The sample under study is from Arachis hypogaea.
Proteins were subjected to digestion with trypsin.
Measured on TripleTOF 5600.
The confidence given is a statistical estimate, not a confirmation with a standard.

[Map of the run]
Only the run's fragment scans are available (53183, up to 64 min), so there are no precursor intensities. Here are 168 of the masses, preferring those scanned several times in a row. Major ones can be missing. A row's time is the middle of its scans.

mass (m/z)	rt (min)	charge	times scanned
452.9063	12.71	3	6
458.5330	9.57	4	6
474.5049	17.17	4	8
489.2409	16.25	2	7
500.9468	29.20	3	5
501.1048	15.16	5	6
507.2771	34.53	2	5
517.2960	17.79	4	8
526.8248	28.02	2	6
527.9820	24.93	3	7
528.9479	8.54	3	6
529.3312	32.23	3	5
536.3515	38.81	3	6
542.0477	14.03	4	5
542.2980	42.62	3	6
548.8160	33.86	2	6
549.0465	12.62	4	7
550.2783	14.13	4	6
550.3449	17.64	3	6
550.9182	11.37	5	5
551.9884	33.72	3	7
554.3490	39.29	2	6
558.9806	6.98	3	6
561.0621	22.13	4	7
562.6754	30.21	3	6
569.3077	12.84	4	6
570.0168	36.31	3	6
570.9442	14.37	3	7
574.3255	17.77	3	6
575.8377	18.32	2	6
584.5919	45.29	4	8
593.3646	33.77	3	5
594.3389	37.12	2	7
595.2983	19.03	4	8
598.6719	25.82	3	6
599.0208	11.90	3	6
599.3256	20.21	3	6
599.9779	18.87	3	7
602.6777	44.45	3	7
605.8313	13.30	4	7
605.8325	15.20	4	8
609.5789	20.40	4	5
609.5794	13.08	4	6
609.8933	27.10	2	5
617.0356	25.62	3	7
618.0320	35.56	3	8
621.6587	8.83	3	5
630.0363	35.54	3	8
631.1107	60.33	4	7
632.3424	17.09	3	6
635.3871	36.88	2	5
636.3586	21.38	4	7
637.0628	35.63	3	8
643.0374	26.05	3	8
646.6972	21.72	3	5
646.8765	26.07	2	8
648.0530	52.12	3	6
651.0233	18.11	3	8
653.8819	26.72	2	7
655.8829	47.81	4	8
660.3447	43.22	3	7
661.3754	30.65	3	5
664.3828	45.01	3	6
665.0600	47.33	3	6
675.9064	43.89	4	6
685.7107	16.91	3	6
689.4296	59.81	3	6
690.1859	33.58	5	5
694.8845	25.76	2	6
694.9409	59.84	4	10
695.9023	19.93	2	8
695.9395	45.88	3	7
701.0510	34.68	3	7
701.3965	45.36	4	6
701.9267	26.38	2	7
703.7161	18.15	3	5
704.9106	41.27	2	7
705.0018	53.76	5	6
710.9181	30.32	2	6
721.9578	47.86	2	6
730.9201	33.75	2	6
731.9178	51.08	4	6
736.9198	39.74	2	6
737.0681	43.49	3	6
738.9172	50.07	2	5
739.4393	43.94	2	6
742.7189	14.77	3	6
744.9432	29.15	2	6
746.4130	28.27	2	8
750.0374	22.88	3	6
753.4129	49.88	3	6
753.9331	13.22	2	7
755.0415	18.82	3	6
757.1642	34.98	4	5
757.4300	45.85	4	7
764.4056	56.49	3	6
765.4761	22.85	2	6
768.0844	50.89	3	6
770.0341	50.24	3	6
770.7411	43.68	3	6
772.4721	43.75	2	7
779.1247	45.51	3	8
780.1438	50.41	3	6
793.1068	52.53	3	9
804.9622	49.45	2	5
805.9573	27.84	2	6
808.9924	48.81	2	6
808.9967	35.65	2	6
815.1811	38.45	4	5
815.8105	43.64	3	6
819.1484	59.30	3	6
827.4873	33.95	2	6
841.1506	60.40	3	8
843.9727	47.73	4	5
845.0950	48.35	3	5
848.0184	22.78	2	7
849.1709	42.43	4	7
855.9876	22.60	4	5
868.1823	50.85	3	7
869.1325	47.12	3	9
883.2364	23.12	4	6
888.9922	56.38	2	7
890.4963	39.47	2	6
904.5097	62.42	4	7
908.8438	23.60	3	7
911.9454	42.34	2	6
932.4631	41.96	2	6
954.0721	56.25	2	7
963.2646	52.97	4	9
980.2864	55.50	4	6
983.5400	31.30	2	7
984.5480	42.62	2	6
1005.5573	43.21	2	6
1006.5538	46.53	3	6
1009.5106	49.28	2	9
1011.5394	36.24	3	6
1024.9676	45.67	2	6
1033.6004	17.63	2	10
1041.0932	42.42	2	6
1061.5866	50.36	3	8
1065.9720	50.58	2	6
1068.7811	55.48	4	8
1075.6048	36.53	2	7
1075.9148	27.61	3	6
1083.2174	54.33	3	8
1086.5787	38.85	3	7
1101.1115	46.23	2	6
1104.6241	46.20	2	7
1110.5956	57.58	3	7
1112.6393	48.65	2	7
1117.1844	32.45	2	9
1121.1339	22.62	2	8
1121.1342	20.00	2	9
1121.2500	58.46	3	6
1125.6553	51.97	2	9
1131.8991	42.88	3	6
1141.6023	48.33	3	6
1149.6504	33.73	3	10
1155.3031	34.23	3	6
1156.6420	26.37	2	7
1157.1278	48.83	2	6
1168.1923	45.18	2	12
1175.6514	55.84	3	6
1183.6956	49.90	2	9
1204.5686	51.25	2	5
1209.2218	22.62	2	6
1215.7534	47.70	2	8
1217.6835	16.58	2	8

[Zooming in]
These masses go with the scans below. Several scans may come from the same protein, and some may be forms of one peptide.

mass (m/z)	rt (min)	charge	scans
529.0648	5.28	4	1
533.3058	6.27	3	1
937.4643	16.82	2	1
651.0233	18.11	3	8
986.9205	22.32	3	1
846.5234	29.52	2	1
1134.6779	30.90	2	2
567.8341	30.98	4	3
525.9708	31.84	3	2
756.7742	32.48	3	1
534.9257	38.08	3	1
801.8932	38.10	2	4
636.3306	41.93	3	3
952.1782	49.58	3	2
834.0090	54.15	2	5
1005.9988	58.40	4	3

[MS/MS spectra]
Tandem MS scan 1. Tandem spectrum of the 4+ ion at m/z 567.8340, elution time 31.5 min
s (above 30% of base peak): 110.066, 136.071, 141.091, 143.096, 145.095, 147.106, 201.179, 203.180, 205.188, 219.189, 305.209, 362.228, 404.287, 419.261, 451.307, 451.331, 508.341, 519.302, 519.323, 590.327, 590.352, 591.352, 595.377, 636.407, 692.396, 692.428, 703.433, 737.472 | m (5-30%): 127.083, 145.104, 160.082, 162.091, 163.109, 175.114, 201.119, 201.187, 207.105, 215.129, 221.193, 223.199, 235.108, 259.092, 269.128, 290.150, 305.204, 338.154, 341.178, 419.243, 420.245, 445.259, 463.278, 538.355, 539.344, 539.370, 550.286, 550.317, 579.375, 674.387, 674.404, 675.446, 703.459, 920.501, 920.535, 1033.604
Peak assignments: {"y_2+": 508.341, "y_3+": 579.375, "y_4+": 636.407, "b_1+": 404.287, "b_2+": 519.302, "b_3+": 590.352, "b_4+": 703.433, "y_7-NH3+": 920.535, "y_9-H2O+": 1033.604}
Matches: {"(itraq8)-VDALVSGIGTGGTVTGAGK(itraq8)": "90%"}
From: Cysteine synthase (Ahy_A09g044323, A0A445BK32)

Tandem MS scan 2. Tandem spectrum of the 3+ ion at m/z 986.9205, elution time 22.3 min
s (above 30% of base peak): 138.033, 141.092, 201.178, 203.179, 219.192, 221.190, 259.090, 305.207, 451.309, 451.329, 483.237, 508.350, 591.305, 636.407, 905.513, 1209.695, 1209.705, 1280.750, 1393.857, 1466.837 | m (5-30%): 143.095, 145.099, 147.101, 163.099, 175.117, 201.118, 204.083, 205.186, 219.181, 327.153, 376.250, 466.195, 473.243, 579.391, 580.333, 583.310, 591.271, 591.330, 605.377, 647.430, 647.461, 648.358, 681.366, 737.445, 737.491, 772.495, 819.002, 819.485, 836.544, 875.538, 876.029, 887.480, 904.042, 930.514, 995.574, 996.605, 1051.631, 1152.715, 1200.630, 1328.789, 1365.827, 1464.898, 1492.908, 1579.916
Compared with scan 1, this peptide measures about 690.43 Da heavier. Recurring here: scan 1's y_2+ and y_4+. Shifted by that mass: scan 1's b_4+ to 1393.857 (b_9+ here).
Peak assignments: {"y_1+": 451.329, "y_2+": 508.350, "y_3+": 579.391, "y_4+": 636.407, "y_5+": 737.445, "y_9+": 1051.631, "y_11+": 1209.695, "y_14+": 1466.837, "b_7+": 1209.705, "b_8+": 1280.750, "b_9+": 1393.857, "b_10+": 1492.908, "b_11+": 1579.916, "b_12++": 819.002, "b_13++": 875.538, "b_14++": 904.042, "y_6-NH3+": 819.485}
Matches: {"(itraq8)-GSGGK(itraq8)VDALVSGIGTGGTVTGAGK(itraq8)": "90%"}
From: Cysteine synthase (Ahy_A09g044323, A0A445BK32)

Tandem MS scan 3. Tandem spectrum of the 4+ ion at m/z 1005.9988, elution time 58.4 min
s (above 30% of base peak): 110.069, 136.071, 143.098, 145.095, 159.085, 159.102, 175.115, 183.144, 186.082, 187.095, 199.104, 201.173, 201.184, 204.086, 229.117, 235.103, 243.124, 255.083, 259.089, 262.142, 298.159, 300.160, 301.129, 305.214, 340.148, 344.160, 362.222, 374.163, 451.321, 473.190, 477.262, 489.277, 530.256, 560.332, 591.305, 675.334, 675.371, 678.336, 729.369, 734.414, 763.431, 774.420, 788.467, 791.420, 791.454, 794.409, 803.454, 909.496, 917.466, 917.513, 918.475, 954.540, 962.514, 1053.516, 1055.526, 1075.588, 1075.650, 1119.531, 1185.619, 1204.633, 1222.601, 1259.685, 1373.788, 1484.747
Peak assignments: {"y_4+": 489.277, "y_6+": 675.334, "y_8+": 917.466, "b_2+": 477.262, "b_3+": 591.305, "b_4+": 678.336, "b_5+": 791.420, "b_18++": 1119.531, "H immonium": 110.069, "tag ion": 305.214}
Matches: {"(itraq8)-GDNSLYGSSPIDYGHIEQWIDFSSMEIDANISR": "90%"}
From: Elongation factor 1-gamma (Ahy_B08g089274, A0A444XX41)

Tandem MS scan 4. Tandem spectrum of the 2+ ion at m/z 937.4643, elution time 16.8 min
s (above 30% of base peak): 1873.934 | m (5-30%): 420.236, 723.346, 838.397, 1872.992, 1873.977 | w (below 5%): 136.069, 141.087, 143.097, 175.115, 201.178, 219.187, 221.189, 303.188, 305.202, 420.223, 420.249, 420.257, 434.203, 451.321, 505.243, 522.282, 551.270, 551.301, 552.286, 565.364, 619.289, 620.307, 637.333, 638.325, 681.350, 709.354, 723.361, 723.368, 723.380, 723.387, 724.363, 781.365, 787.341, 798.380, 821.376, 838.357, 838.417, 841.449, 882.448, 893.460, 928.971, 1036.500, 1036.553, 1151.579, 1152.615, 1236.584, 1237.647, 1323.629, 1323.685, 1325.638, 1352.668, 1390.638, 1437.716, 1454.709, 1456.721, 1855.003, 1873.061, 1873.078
Peak assignments: {"y_6+": 723.346, "y_7+": 838.357, "y_9+": 1036.500, "y_11+": 1236.584, "y_12+": 1323.629, "b_1+": 420.236, "b_2+": 551.270, "b_3+": 638.325, "b_4+": 709.354, "b_5+": 838.397, "y_4-NH3+": 505.243, "y_5-NH3+": 619.289, "b_3-H2O+": 620.307}
Matches: {"(itraq8)-DMSAEVVDSNPYSR": "99%"}
From: Ubiquitin-like modifier-activating enzyme 5 (Ahy_B09g094609, A0A444XBY6)

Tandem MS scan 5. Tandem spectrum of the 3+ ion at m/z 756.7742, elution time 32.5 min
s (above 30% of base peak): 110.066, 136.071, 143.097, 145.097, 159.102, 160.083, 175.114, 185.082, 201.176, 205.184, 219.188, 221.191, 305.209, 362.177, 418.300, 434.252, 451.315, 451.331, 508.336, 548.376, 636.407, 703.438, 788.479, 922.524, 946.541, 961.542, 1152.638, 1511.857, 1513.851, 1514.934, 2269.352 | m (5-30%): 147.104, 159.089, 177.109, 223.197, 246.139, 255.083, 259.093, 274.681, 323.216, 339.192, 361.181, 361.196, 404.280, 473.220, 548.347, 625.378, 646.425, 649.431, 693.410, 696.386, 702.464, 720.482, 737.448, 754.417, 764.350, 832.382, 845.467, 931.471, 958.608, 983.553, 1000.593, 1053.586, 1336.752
Same neutral mass as scan 1, in a different charge state. Recurring here: scan 1's b_1+, b_4+, y_2+ and y_4+.
Peak assignments: {"y_1+": 451.315, "y_2+": 508.336, "y_4+": 636.407, "y_5+": 737.448, "y_10+": 1152.638, "b_1+": 404.280, "b_4+": 703.438, "b_7+": 946.541, "b_14-H2O+": 1513.851, "tag ion": 305.209}
Matches: {"(itraq8)-VDALVSGIGTGGTVTGAGK(itraq8)": "90%"}
From: Cysteine synthase (Ahy_A09g044323, A0A445BK32)

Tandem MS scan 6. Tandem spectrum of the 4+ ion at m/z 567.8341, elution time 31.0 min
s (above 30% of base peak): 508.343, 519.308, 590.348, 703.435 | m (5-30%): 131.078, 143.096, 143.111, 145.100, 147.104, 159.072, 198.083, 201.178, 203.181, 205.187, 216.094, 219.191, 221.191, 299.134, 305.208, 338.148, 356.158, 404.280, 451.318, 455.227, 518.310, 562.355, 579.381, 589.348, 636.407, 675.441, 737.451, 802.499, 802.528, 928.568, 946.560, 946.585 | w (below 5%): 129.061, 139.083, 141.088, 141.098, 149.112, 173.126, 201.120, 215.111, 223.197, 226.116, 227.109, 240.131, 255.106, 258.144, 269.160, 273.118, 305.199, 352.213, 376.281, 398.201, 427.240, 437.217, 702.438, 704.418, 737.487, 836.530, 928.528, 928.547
Same precursor as scan 1 and at about the same time. Recurring here: that scan's b_1+, b_2+, b_3+, b_4+, y_2+, y_3+ and y_4+.
Peak assignments: {"y_1+": 451.318, "y_2+": 508.343, "y_3+": 579.381, "y_4+": 636.407, "y_5+": 737.451, "y_6+": 836.530, "b_1+": 404.280, "b_2+": 519.308, "b_3+": 590.348, "b_4+": 703.435, "b_5+": 802.499, "b_7+": 946.560, "b_7-H2O+": 928.547, "a_1+": 376.281, "a_3+": 562.355, "a_4+": 675.441}
Matches: {"(itraq8)-VDALVSGIGTGGTVTGAGK(itraq8)": "99%"}
From: Cysteine synthase (Ahy_A09g044323, A0A445BK32)

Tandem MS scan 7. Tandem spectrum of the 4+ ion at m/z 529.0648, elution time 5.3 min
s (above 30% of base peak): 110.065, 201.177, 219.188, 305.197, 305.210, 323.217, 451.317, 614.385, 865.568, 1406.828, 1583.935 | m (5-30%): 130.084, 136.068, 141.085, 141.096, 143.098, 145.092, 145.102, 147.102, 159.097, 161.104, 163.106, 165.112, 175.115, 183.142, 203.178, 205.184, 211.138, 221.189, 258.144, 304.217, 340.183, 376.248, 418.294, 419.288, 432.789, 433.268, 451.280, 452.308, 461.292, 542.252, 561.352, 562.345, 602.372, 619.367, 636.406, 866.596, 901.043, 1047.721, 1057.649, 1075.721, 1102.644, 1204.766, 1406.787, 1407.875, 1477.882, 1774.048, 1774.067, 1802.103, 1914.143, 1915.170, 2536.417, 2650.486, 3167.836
Peak assignments: {"y_3+": 636.406, "b_4+": 1075.721, "b_5+": 1204.766, "b_7+": 1406.828, "a_4+": 1047.721, "int(PLESD)": 542.252}
Matches: {"(itraq8)-QK(itraq8)PLESDAGQK(itraq8)": "99%"}
From: Succinate dehydrogenase [ubiquinone] flavoprotein subunit, mitochondrial (Ahy_Scaffold1g106774, A0A444WS55)

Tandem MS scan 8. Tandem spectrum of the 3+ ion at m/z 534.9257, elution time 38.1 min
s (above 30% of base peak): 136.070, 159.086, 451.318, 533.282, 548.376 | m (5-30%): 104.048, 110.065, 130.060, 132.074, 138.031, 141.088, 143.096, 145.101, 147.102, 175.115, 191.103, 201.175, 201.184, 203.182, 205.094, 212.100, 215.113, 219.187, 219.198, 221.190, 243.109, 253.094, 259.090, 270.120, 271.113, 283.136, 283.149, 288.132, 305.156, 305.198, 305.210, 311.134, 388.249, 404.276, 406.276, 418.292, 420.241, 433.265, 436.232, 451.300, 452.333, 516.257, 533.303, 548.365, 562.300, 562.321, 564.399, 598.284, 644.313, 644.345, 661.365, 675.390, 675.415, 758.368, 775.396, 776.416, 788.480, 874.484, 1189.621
Peak assignments: {"y_3+": 436.232, "y_4+": 533.282, "y_6+": 775.396, "b_2+": 311.134, "y_2-NH3+": 305.156, "y_4-NH3+": 516.257, "y_5-NH3+": 644.313, "y_6-NH3+": 758.368, "a_2+": 283.149}
Matches: {"YFWTMVNQPNFR": "80%", "anything else": "20%"}
From: Elongation factor 1-gamma (Ahy_B08g089274, A0A444XX41), if the peptide is right

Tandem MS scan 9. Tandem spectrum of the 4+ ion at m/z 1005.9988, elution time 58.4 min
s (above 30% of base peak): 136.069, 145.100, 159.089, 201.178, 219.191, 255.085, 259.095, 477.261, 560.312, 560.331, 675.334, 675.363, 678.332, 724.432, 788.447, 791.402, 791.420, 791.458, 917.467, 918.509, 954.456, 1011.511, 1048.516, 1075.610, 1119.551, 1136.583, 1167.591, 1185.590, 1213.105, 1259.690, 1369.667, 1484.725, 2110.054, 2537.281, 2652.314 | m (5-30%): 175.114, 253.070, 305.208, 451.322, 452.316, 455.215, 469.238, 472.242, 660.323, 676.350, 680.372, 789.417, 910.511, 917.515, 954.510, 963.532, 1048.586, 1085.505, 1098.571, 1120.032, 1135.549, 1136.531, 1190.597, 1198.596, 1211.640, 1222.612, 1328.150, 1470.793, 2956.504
Same precursor as scan 3 and at about the same time. Recurring here: that scan's b_2+, b_4+, b_5+, b_18++, y_6+ and y_8+.
Peak assignments: {"y_5+": 560.312, "y_6+": 675.334, "y_8+": 917.467, "y_9+": 1048.516, "y_10+": 1135.549, "y_12+": 1369.667, "b_2+": 477.261, "b_4+": 678.332, "b_5+": 791.420, "b_7+": 1011.511, "b_9+": 1185.590, "b_18++": 1119.551, "b_4-H2O+": 660.323}
Matches: {"(itraq8)-GDNSLYGSSPIDYGHIEQWIDFSSMEIDANISR": "90%"}
From: Elongation factor 1-gamma (Ahy_B08g089274, A0A444XX41)

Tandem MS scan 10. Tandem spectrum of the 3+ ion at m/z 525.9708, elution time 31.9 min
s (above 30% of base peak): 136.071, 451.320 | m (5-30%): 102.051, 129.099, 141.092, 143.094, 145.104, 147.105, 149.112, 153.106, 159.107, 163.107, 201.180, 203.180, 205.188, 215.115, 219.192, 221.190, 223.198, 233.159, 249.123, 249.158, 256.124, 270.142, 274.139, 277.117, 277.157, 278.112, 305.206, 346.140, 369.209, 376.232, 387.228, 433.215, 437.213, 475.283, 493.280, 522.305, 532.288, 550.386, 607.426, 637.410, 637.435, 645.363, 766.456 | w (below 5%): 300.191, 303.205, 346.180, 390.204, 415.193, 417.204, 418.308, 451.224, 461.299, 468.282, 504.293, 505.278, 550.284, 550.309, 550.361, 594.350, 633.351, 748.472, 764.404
Peak assignments: {"y_1+": 451.320, "y_2+": 550.386, "y_3+": 637.410, "y_4+": 766.456, "b_2+": 277.157, "b_4+": 451.224, "b_5+": 550.284, "b_3-H2O+": 346.180, "b_4-H2O+": 433.215, "b_6-H2O+": 645.363, "a_2+": 249.158, "int(SSV)": 274.139, "int(SVL)": 300.191, "int(LFE)": 390.204}
Matches: {"YLSSVLFESVK(itraq8)": "99%"}
From: Cysteine synthase (Ahy_A09g044323, A0A445BK32)

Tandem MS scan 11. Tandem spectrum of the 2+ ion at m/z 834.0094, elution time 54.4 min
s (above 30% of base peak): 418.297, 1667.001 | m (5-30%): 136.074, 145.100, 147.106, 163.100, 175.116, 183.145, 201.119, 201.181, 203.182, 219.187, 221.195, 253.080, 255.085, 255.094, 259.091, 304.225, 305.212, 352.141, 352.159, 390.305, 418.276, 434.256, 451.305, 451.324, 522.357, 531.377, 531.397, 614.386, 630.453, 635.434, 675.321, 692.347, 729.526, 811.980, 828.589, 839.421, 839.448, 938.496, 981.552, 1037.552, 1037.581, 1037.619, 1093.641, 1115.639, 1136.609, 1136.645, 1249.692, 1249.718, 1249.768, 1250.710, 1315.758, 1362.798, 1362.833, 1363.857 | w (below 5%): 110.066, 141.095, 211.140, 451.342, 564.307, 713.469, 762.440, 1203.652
Peak assignments: {"y_1+": 175.116, "y_6+": 692.347, "y_7+": 839.421, "y_9+": 1037.552, "y_10+": 1136.609, "y_11+": 1249.692, "b_1+": 418.297, "b_2+": 531.377, "b_3+": 630.453, "b_4+": 729.526, "b_5+": 828.589, "y_6-NH3+": 675.321, "a_1+": 390.305, "prec+": 1667.001, "tag ion": 305.212}
Matches: {"(itraq8)-LIVVVFPSFGER": "99%"}
From: Cysteine synthase (Ahy_A09g044323, A0A445BK32)

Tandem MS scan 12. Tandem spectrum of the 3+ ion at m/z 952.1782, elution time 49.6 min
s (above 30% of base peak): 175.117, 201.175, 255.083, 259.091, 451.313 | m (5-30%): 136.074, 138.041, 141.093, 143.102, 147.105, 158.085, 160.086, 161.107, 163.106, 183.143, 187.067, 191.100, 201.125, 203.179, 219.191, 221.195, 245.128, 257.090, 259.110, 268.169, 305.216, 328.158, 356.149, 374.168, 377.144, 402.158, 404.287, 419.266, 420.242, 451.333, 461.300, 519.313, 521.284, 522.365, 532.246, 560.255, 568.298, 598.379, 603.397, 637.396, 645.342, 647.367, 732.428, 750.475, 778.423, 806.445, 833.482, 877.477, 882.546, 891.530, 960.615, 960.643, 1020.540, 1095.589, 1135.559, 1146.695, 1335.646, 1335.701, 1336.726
Peak assignments: {"y_1+": 451.313, "y_2+": 522.365, "y_3+": 637.396, "y_4+": 750.475, "y_6+": 960.615, "y_8+": 1146.695, "b_1+": 404.287, "b_2+": 519.313, "b_3+": 647.367, "b_4+": 778.423, "b_6+": 1020.540, "b_7+": 1135.559, "b_9+": 1335.646, "tag ion": 305.216}
Matches: {"(itraq8)-VN(deam)QMIEDAEPFEGEPLLDAK(itraq8)": "98%"}
From: Elongation factor 1-gamma (Ahy_B08g089274, A0A444XX41)

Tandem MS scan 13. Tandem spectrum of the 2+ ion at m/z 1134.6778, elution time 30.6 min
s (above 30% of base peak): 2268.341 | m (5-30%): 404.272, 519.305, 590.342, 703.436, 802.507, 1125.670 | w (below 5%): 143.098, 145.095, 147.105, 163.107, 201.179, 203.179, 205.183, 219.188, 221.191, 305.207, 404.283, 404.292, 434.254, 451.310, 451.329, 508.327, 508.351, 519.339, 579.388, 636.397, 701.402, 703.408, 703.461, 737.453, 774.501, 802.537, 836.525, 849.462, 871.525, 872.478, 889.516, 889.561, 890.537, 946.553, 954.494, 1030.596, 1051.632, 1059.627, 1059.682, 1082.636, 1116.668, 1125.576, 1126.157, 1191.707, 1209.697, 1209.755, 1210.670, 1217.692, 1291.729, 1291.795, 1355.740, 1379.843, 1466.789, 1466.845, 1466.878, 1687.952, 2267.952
Same neutral mass as scan 6, at another charge and at about the same time. Recurring here: that scan's b_4+, b_5+, b_7+, y_1+, y_3+, y_4+, y_5+ and y_6+.
Peak assignments: {"y_1+": 451.310, "y_3+": 579.388, "y_4+": 636.397, "y_5+": 737.453, "y_6+": 836.525, "y_11+": 1209.697, "y_14+": 1466.789, "b_1+": 404.283, "b_2+": 519.305, "b_3+": 590.342, "b_4+": 703.436, "b_5+": 802.507, "b_6+": 889.516, "b_7+": 946.553, "b_8+": 1059.627, "b_9+": 1116.668, "b_10+": 1217.692, "b_6-H2O+": 871.525, "a_5+": 774.501, "prec-H2O++": 1125.670, "prec-NH3++": 1126.157}
Matches: {"(itraq8)-VDALVSGIGTGGTVTGAGK(itraq8)": "99%"}
From: Cysteine synthase (Ahy_A09g044323, A0A445BK32)

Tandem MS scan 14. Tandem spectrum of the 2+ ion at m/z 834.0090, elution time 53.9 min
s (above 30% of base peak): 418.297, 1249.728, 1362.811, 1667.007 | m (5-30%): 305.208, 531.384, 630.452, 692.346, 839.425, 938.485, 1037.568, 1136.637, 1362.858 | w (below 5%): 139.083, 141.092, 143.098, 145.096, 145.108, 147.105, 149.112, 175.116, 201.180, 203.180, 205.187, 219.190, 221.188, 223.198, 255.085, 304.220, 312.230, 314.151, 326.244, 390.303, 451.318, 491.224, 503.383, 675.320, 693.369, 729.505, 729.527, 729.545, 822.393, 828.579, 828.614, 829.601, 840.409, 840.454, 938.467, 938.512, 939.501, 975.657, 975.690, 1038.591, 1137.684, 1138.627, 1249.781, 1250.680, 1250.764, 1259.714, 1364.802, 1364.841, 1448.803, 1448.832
The same precursor as scan 11. Recurring here: scan 11's b_1+, b_2+, b_3+, b_4+, b_5+, y_1+ and y_6+.
Peak assignments: {"y_1+": 175.116, "y_6+": 692.346, "y_8+": 938.467, "b_1+": 418.297, "b_2+": 531.384, "b_3+": 630.452, "b_4+": 729.527, "b_5+": 828.579, "b_6+": 975.657, "y_4-NH3+": 491.224, "y_6-NH3+": 675.320, "y_7-NH3+": 822.393, "a_1+": 390.303, "a_2+": 503.383, "int(IVV)": 312.230}
Matches: {"(itraq8)-LIVVVFPSFGER": "99%"}
From: Cysteine synthase (Ahy_A09g044323, A0A445BK32)

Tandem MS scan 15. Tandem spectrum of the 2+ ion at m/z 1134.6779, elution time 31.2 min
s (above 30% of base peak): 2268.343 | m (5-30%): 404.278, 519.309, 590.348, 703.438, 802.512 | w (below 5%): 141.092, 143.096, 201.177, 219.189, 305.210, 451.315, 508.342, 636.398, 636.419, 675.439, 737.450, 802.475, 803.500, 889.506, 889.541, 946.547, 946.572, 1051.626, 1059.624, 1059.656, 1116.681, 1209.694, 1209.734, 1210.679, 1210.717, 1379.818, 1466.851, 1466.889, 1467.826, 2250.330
Same precursor as scan 13. The peaks in common include scan 13's b_4+, b_5+, b_7+, b_8+, y_1+, y_4+, y_5+ and y_11+.
Peak assignments: {"y_1+": 451.315, "y_2+": 508.342, "y_4+": 636.398, "y_5+": 737.450, "y_9+": 1051.626, "y_11+": 1209.694, "b_1+": 404.278, "b_2+": 519.309, "b_3+": 590.348, "b_4+": 703.438, "b_5+": 802.512, "b_6+": 889.541, "b_7+": 946.547, "b_8+": 1059.624, "a_4+": 675.439}
Matches: {"(itraq8)-VDALVSGIGTGGTVTGAGK(itraq8)": "99%"}
From: Cysteine synthase (Ahy_A09g044323, A0A445BK32)

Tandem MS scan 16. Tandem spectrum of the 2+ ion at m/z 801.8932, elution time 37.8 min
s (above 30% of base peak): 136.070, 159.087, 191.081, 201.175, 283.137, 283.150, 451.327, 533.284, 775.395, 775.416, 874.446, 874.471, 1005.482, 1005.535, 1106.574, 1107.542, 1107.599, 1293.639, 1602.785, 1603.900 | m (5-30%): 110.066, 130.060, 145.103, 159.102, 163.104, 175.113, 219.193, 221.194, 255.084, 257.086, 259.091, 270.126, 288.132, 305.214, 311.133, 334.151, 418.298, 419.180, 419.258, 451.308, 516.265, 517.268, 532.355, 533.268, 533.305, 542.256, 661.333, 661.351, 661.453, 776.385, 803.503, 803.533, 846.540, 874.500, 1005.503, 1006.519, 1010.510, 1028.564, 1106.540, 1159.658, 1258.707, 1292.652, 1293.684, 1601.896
Peak assignments: {"y_4+": 533.284, "y_5+": 661.333, "y_6+": 775.395, "y_7+": 874.446, "y_8+": 1005.503, "y_9+": 1106.540, "b_2+": 311.133, "y_4-NH3+": 516.265}
Matches: {"YFWTMVNQPNFR": "99%"}
From: Elongation factor 1-gamma (Ahy_B08g089274, A0A444XX41)

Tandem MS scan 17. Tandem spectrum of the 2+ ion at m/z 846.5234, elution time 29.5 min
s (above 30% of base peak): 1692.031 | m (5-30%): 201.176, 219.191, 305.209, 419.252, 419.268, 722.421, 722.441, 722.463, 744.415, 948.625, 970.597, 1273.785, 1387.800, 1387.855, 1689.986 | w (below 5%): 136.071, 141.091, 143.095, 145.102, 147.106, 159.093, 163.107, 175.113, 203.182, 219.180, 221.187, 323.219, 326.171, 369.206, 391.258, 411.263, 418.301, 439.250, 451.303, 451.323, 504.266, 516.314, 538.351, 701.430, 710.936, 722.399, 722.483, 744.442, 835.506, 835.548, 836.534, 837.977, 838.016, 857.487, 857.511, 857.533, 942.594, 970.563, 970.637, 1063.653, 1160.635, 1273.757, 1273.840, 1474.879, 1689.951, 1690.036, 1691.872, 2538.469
Peak assignments: {"y_1+": 451.323, "y_2+": 538.351, "y_4+": 722.441, "y_5+": 835.506, "y_6+": 948.625, "y_7+": 1063.653, "y_9+": 1273.757, "b_1+": 419.252, "b_2+": 516.314, "b_4+": 744.415, "b_5+": 857.511, "b_6+": 970.597, "a_1+": 391.258, "a_6+": 942.594, "prec-NH3++": 838.016, "prec+": 1692.031, "int(PLD)": 326.171, "int(LLPS)": 411.263}
Matches: {"(itraq8)-NPLDLLPSSK(itraq8)": "99%"}
From: a variant or close relative of Elongation factor 1-gamma (Ahy_B08g089274, A0A444XX41)

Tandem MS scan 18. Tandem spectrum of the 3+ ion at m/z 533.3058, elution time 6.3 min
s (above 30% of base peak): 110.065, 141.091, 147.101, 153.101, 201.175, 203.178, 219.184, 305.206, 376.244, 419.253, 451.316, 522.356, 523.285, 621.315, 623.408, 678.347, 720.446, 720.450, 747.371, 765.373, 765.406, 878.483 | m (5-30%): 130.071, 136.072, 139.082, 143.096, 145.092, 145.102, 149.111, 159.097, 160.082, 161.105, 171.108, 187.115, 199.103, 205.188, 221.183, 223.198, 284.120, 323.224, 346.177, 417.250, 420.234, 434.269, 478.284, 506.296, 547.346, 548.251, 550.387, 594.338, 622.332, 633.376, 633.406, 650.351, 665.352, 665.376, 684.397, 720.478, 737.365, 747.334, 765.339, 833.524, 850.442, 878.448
Peak assignments: {"y_1+": 451.316, "y_2+": 522.356, "y_3+": 623.408, "y_4+": 720.450, "y_5+": 833.524, "b_1+": 419.253, "b_2+": 506.296, "b_3+": 621.315, "b_4+": 678.347, "b_5+": 765.373, "b_6+": 878.448, "b_5-H2O+": 747.371, "a_2+": 478.284}
Matches: {"(itraq8)-NSN(deam)GSLPTAK(itraq8)": "98%"}
From: Succinate dehydrogenase [ubiquinone] flavoprotein subunit, mitochondrial (Ahy_Scaffold1g106774, A0A444WS55)

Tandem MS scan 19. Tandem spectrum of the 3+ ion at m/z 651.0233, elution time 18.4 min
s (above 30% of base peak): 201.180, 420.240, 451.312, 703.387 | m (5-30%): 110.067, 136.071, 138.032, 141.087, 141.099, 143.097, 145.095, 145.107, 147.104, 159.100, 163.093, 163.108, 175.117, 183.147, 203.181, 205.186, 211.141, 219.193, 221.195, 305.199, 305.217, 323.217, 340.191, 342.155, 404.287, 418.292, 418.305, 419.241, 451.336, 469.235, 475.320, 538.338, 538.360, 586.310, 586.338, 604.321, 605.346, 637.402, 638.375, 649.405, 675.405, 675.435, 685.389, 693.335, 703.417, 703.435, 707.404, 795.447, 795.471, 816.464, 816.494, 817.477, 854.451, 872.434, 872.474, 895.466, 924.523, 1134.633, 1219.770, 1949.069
Peak assignments: {"y_1+": 451.312, "y_5+": 895.466, "b_1+": 418.292, "b_2+": 475.320, "b_3+": 638.375, "b_5+": 872.434, "b_4-H2O+": 707.404, "b_5-H2O+": 854.451}
Matches: {"(itraq8)-IGYSM(ox)IADAEEK(itraq8)": "90%"}
From: Cysteine synthase (Ahy_A09g044323, A0A445BK32)

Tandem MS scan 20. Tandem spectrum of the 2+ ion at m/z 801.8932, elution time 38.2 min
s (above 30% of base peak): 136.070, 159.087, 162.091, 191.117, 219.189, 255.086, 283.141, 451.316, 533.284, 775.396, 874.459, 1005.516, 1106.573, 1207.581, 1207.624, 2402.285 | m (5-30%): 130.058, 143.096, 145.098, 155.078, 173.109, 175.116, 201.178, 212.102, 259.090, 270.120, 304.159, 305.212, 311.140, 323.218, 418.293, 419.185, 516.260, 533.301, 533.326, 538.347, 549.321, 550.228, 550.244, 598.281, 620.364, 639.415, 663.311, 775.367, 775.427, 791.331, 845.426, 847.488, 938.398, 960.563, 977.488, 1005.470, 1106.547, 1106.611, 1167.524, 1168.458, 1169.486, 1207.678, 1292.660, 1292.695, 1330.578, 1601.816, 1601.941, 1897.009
Same precursor as scan 16 and at about the same time. Shared peaks include that scan's b_2+, y_4+, y_6+, y_7+ and y_9+.
Peak assignments: {"y_1+": 175.116, "y_4+": 533.284, "y_6+": 775.396, "y_7+": 874.459, "y_9+": 1106.547, "b_2+": 311.140, "b_9+": 1167.524, "y_4-NH3+": 516.260, "a_2+": 283.141}
Matches: {"YFWTMVNQPNFR": "99%"}
From: Elongation factor 1-gamma (Ahy_B08g089274, A0A444XX41)

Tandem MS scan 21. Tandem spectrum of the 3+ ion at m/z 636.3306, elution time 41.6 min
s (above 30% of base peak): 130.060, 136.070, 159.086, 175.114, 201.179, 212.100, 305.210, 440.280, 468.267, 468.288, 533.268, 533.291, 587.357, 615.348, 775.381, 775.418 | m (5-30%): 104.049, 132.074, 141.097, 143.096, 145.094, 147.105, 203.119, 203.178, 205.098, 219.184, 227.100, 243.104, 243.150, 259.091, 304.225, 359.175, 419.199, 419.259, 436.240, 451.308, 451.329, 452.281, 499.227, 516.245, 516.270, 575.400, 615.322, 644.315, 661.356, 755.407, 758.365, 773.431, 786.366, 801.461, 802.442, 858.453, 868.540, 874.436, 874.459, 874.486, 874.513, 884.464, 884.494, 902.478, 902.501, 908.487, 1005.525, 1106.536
Relative to scan 16, this peptide measures about 304.20 Da heavier. Shared peaks include scan 16's y_4+, y_6+, y_7+ and y_9+.
Peak assignments: {"y_3+": 436.240, "y_4+": 533.291, "y_5+": 661.356, "y_6+": 775.381, "y_7+": 874.459, "y_9+": 1106.536, "b_1+": 468.267, "b_2+": 615.348, "b_4+": 902.478, "y_3-NH3+": 419.199, "y_5-NH3+": 644.315, "y_6-NH3+": 758.365, "b_4-H2O+": 884.464, "a_1+": 440.280, "a_2+": 587.357, "a_3+": 773.431, "a_4+": 874.486, "int(PNF)": 359.175}
Matches: {"(itraq8)-YFWTMVNQPNFR": "99%"}
From: Elongation factor 1-gamma (Ahy_B08g089274, A0A444XX41)

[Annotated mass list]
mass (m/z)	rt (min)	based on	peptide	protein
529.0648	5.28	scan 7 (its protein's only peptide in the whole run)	(itraq8)-QK(itraq8)PLESDAGQK(itraq8)	Succinate dehydrogenase [ubiquinone] flavoprotein subunit, mitochondrial (A0A444WS55) (rests on one peptide)
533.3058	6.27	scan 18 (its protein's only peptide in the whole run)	(itraq8)-NSN(deam)GSLPTAK(itraq8)	Succinate dehydrogenase [ubiquinone] flavoprotein subunit, mitochondrial (A0A444WS55) (rests on one peptide)
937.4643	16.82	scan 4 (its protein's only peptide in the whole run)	(itraq8)-DMSAEVVDSNPYSR	Ubiquitin-like modifier-activating enzyme 5 (A0A444XBY6) (rests on one peptide)
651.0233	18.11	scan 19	(itraq8)-IGYSM(ox)IADAEEK(itraq8)	Cysteine synthase (A0A445BK32)
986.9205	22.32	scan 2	(itraq8)-GSGGK(itraq8)VDALVSGIGTGGTVTGAGK(itraq8)	Cysteine synthase (A0A445BK32)
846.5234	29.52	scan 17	(itraq8)-NPLDLLPSSK(itraq8)	a variant or close relative of Elongation factor 1-gamma (A0A444XX41)
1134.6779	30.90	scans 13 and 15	(itraq8)-VDALVSGIGTGGTVTGAGK(itraq8)	Cysteine synthase (A0A445BK32)
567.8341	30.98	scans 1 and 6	(itraq8)-VDALVSGIGTGGTVTGAGK(itraq8)	Cysteine synthase (A0A445BK32)
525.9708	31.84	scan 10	YLSSVLFESVK(itraq8)	Cysteine synthase (A0A445BK32)
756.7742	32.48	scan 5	(itraq8)-VDALVSGIGTGGTVTGAGK(itraq8)	Cysteine synthase (A0A445BK32)
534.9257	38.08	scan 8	YFWTMVNQPNFR (uncertain)	Elongation factor 1-gamma (A0A444XX41), if the peptide is right
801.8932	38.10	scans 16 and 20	YFWTMVNQPNFR	Elongation factor 1-gamma (A0A444XX41)
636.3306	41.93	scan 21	(itraq8)-YFWTMVNQPNFR	Elongation factor 1-gamma (A0A444XX41)
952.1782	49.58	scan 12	(itraq8)-VN(deam)QMIEDAEPFEGEPLLDAK(itraq8)	Elongation factor 1-gamma (A0A444XX41)
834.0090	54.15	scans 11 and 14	(itraq8)-LIVVVFPSFGER	Cysteine synthase (A0A445BK32)
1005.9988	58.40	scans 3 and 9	(itraq8)-GDNSLYGSSPIDYGHIEQWIDFSSMEIDANISR	Elongation factor 1-gamma (A0A444XX41)

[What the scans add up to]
- Scans 1, 2, 5, 6, 10, 11, 13, 14, 15 and 19: 5 peptides of Cysteine synthase (Ahy_A09g044323, A0A445BK32). These scans cover residues 52-63, 171-194 and 293-315 of its 325 residues.
- Scans 3, 9, 12, 16, 17, 20 and 21: 4 peptides of Elongation factor 1-gamma (Ahy_B08g089274, A0A444XX41) or of its close relatives. Scan 8 may belong here too.
- Scans 7 and 18: 2 peptides of Succinate dehydrogenase [ubiquinone] flavoprotein subunit, mitochondrial (Ahy_Scaffold1g106774, A0A444WS55). These scans cover residues 471-481 and 491-500 of its 634 residues.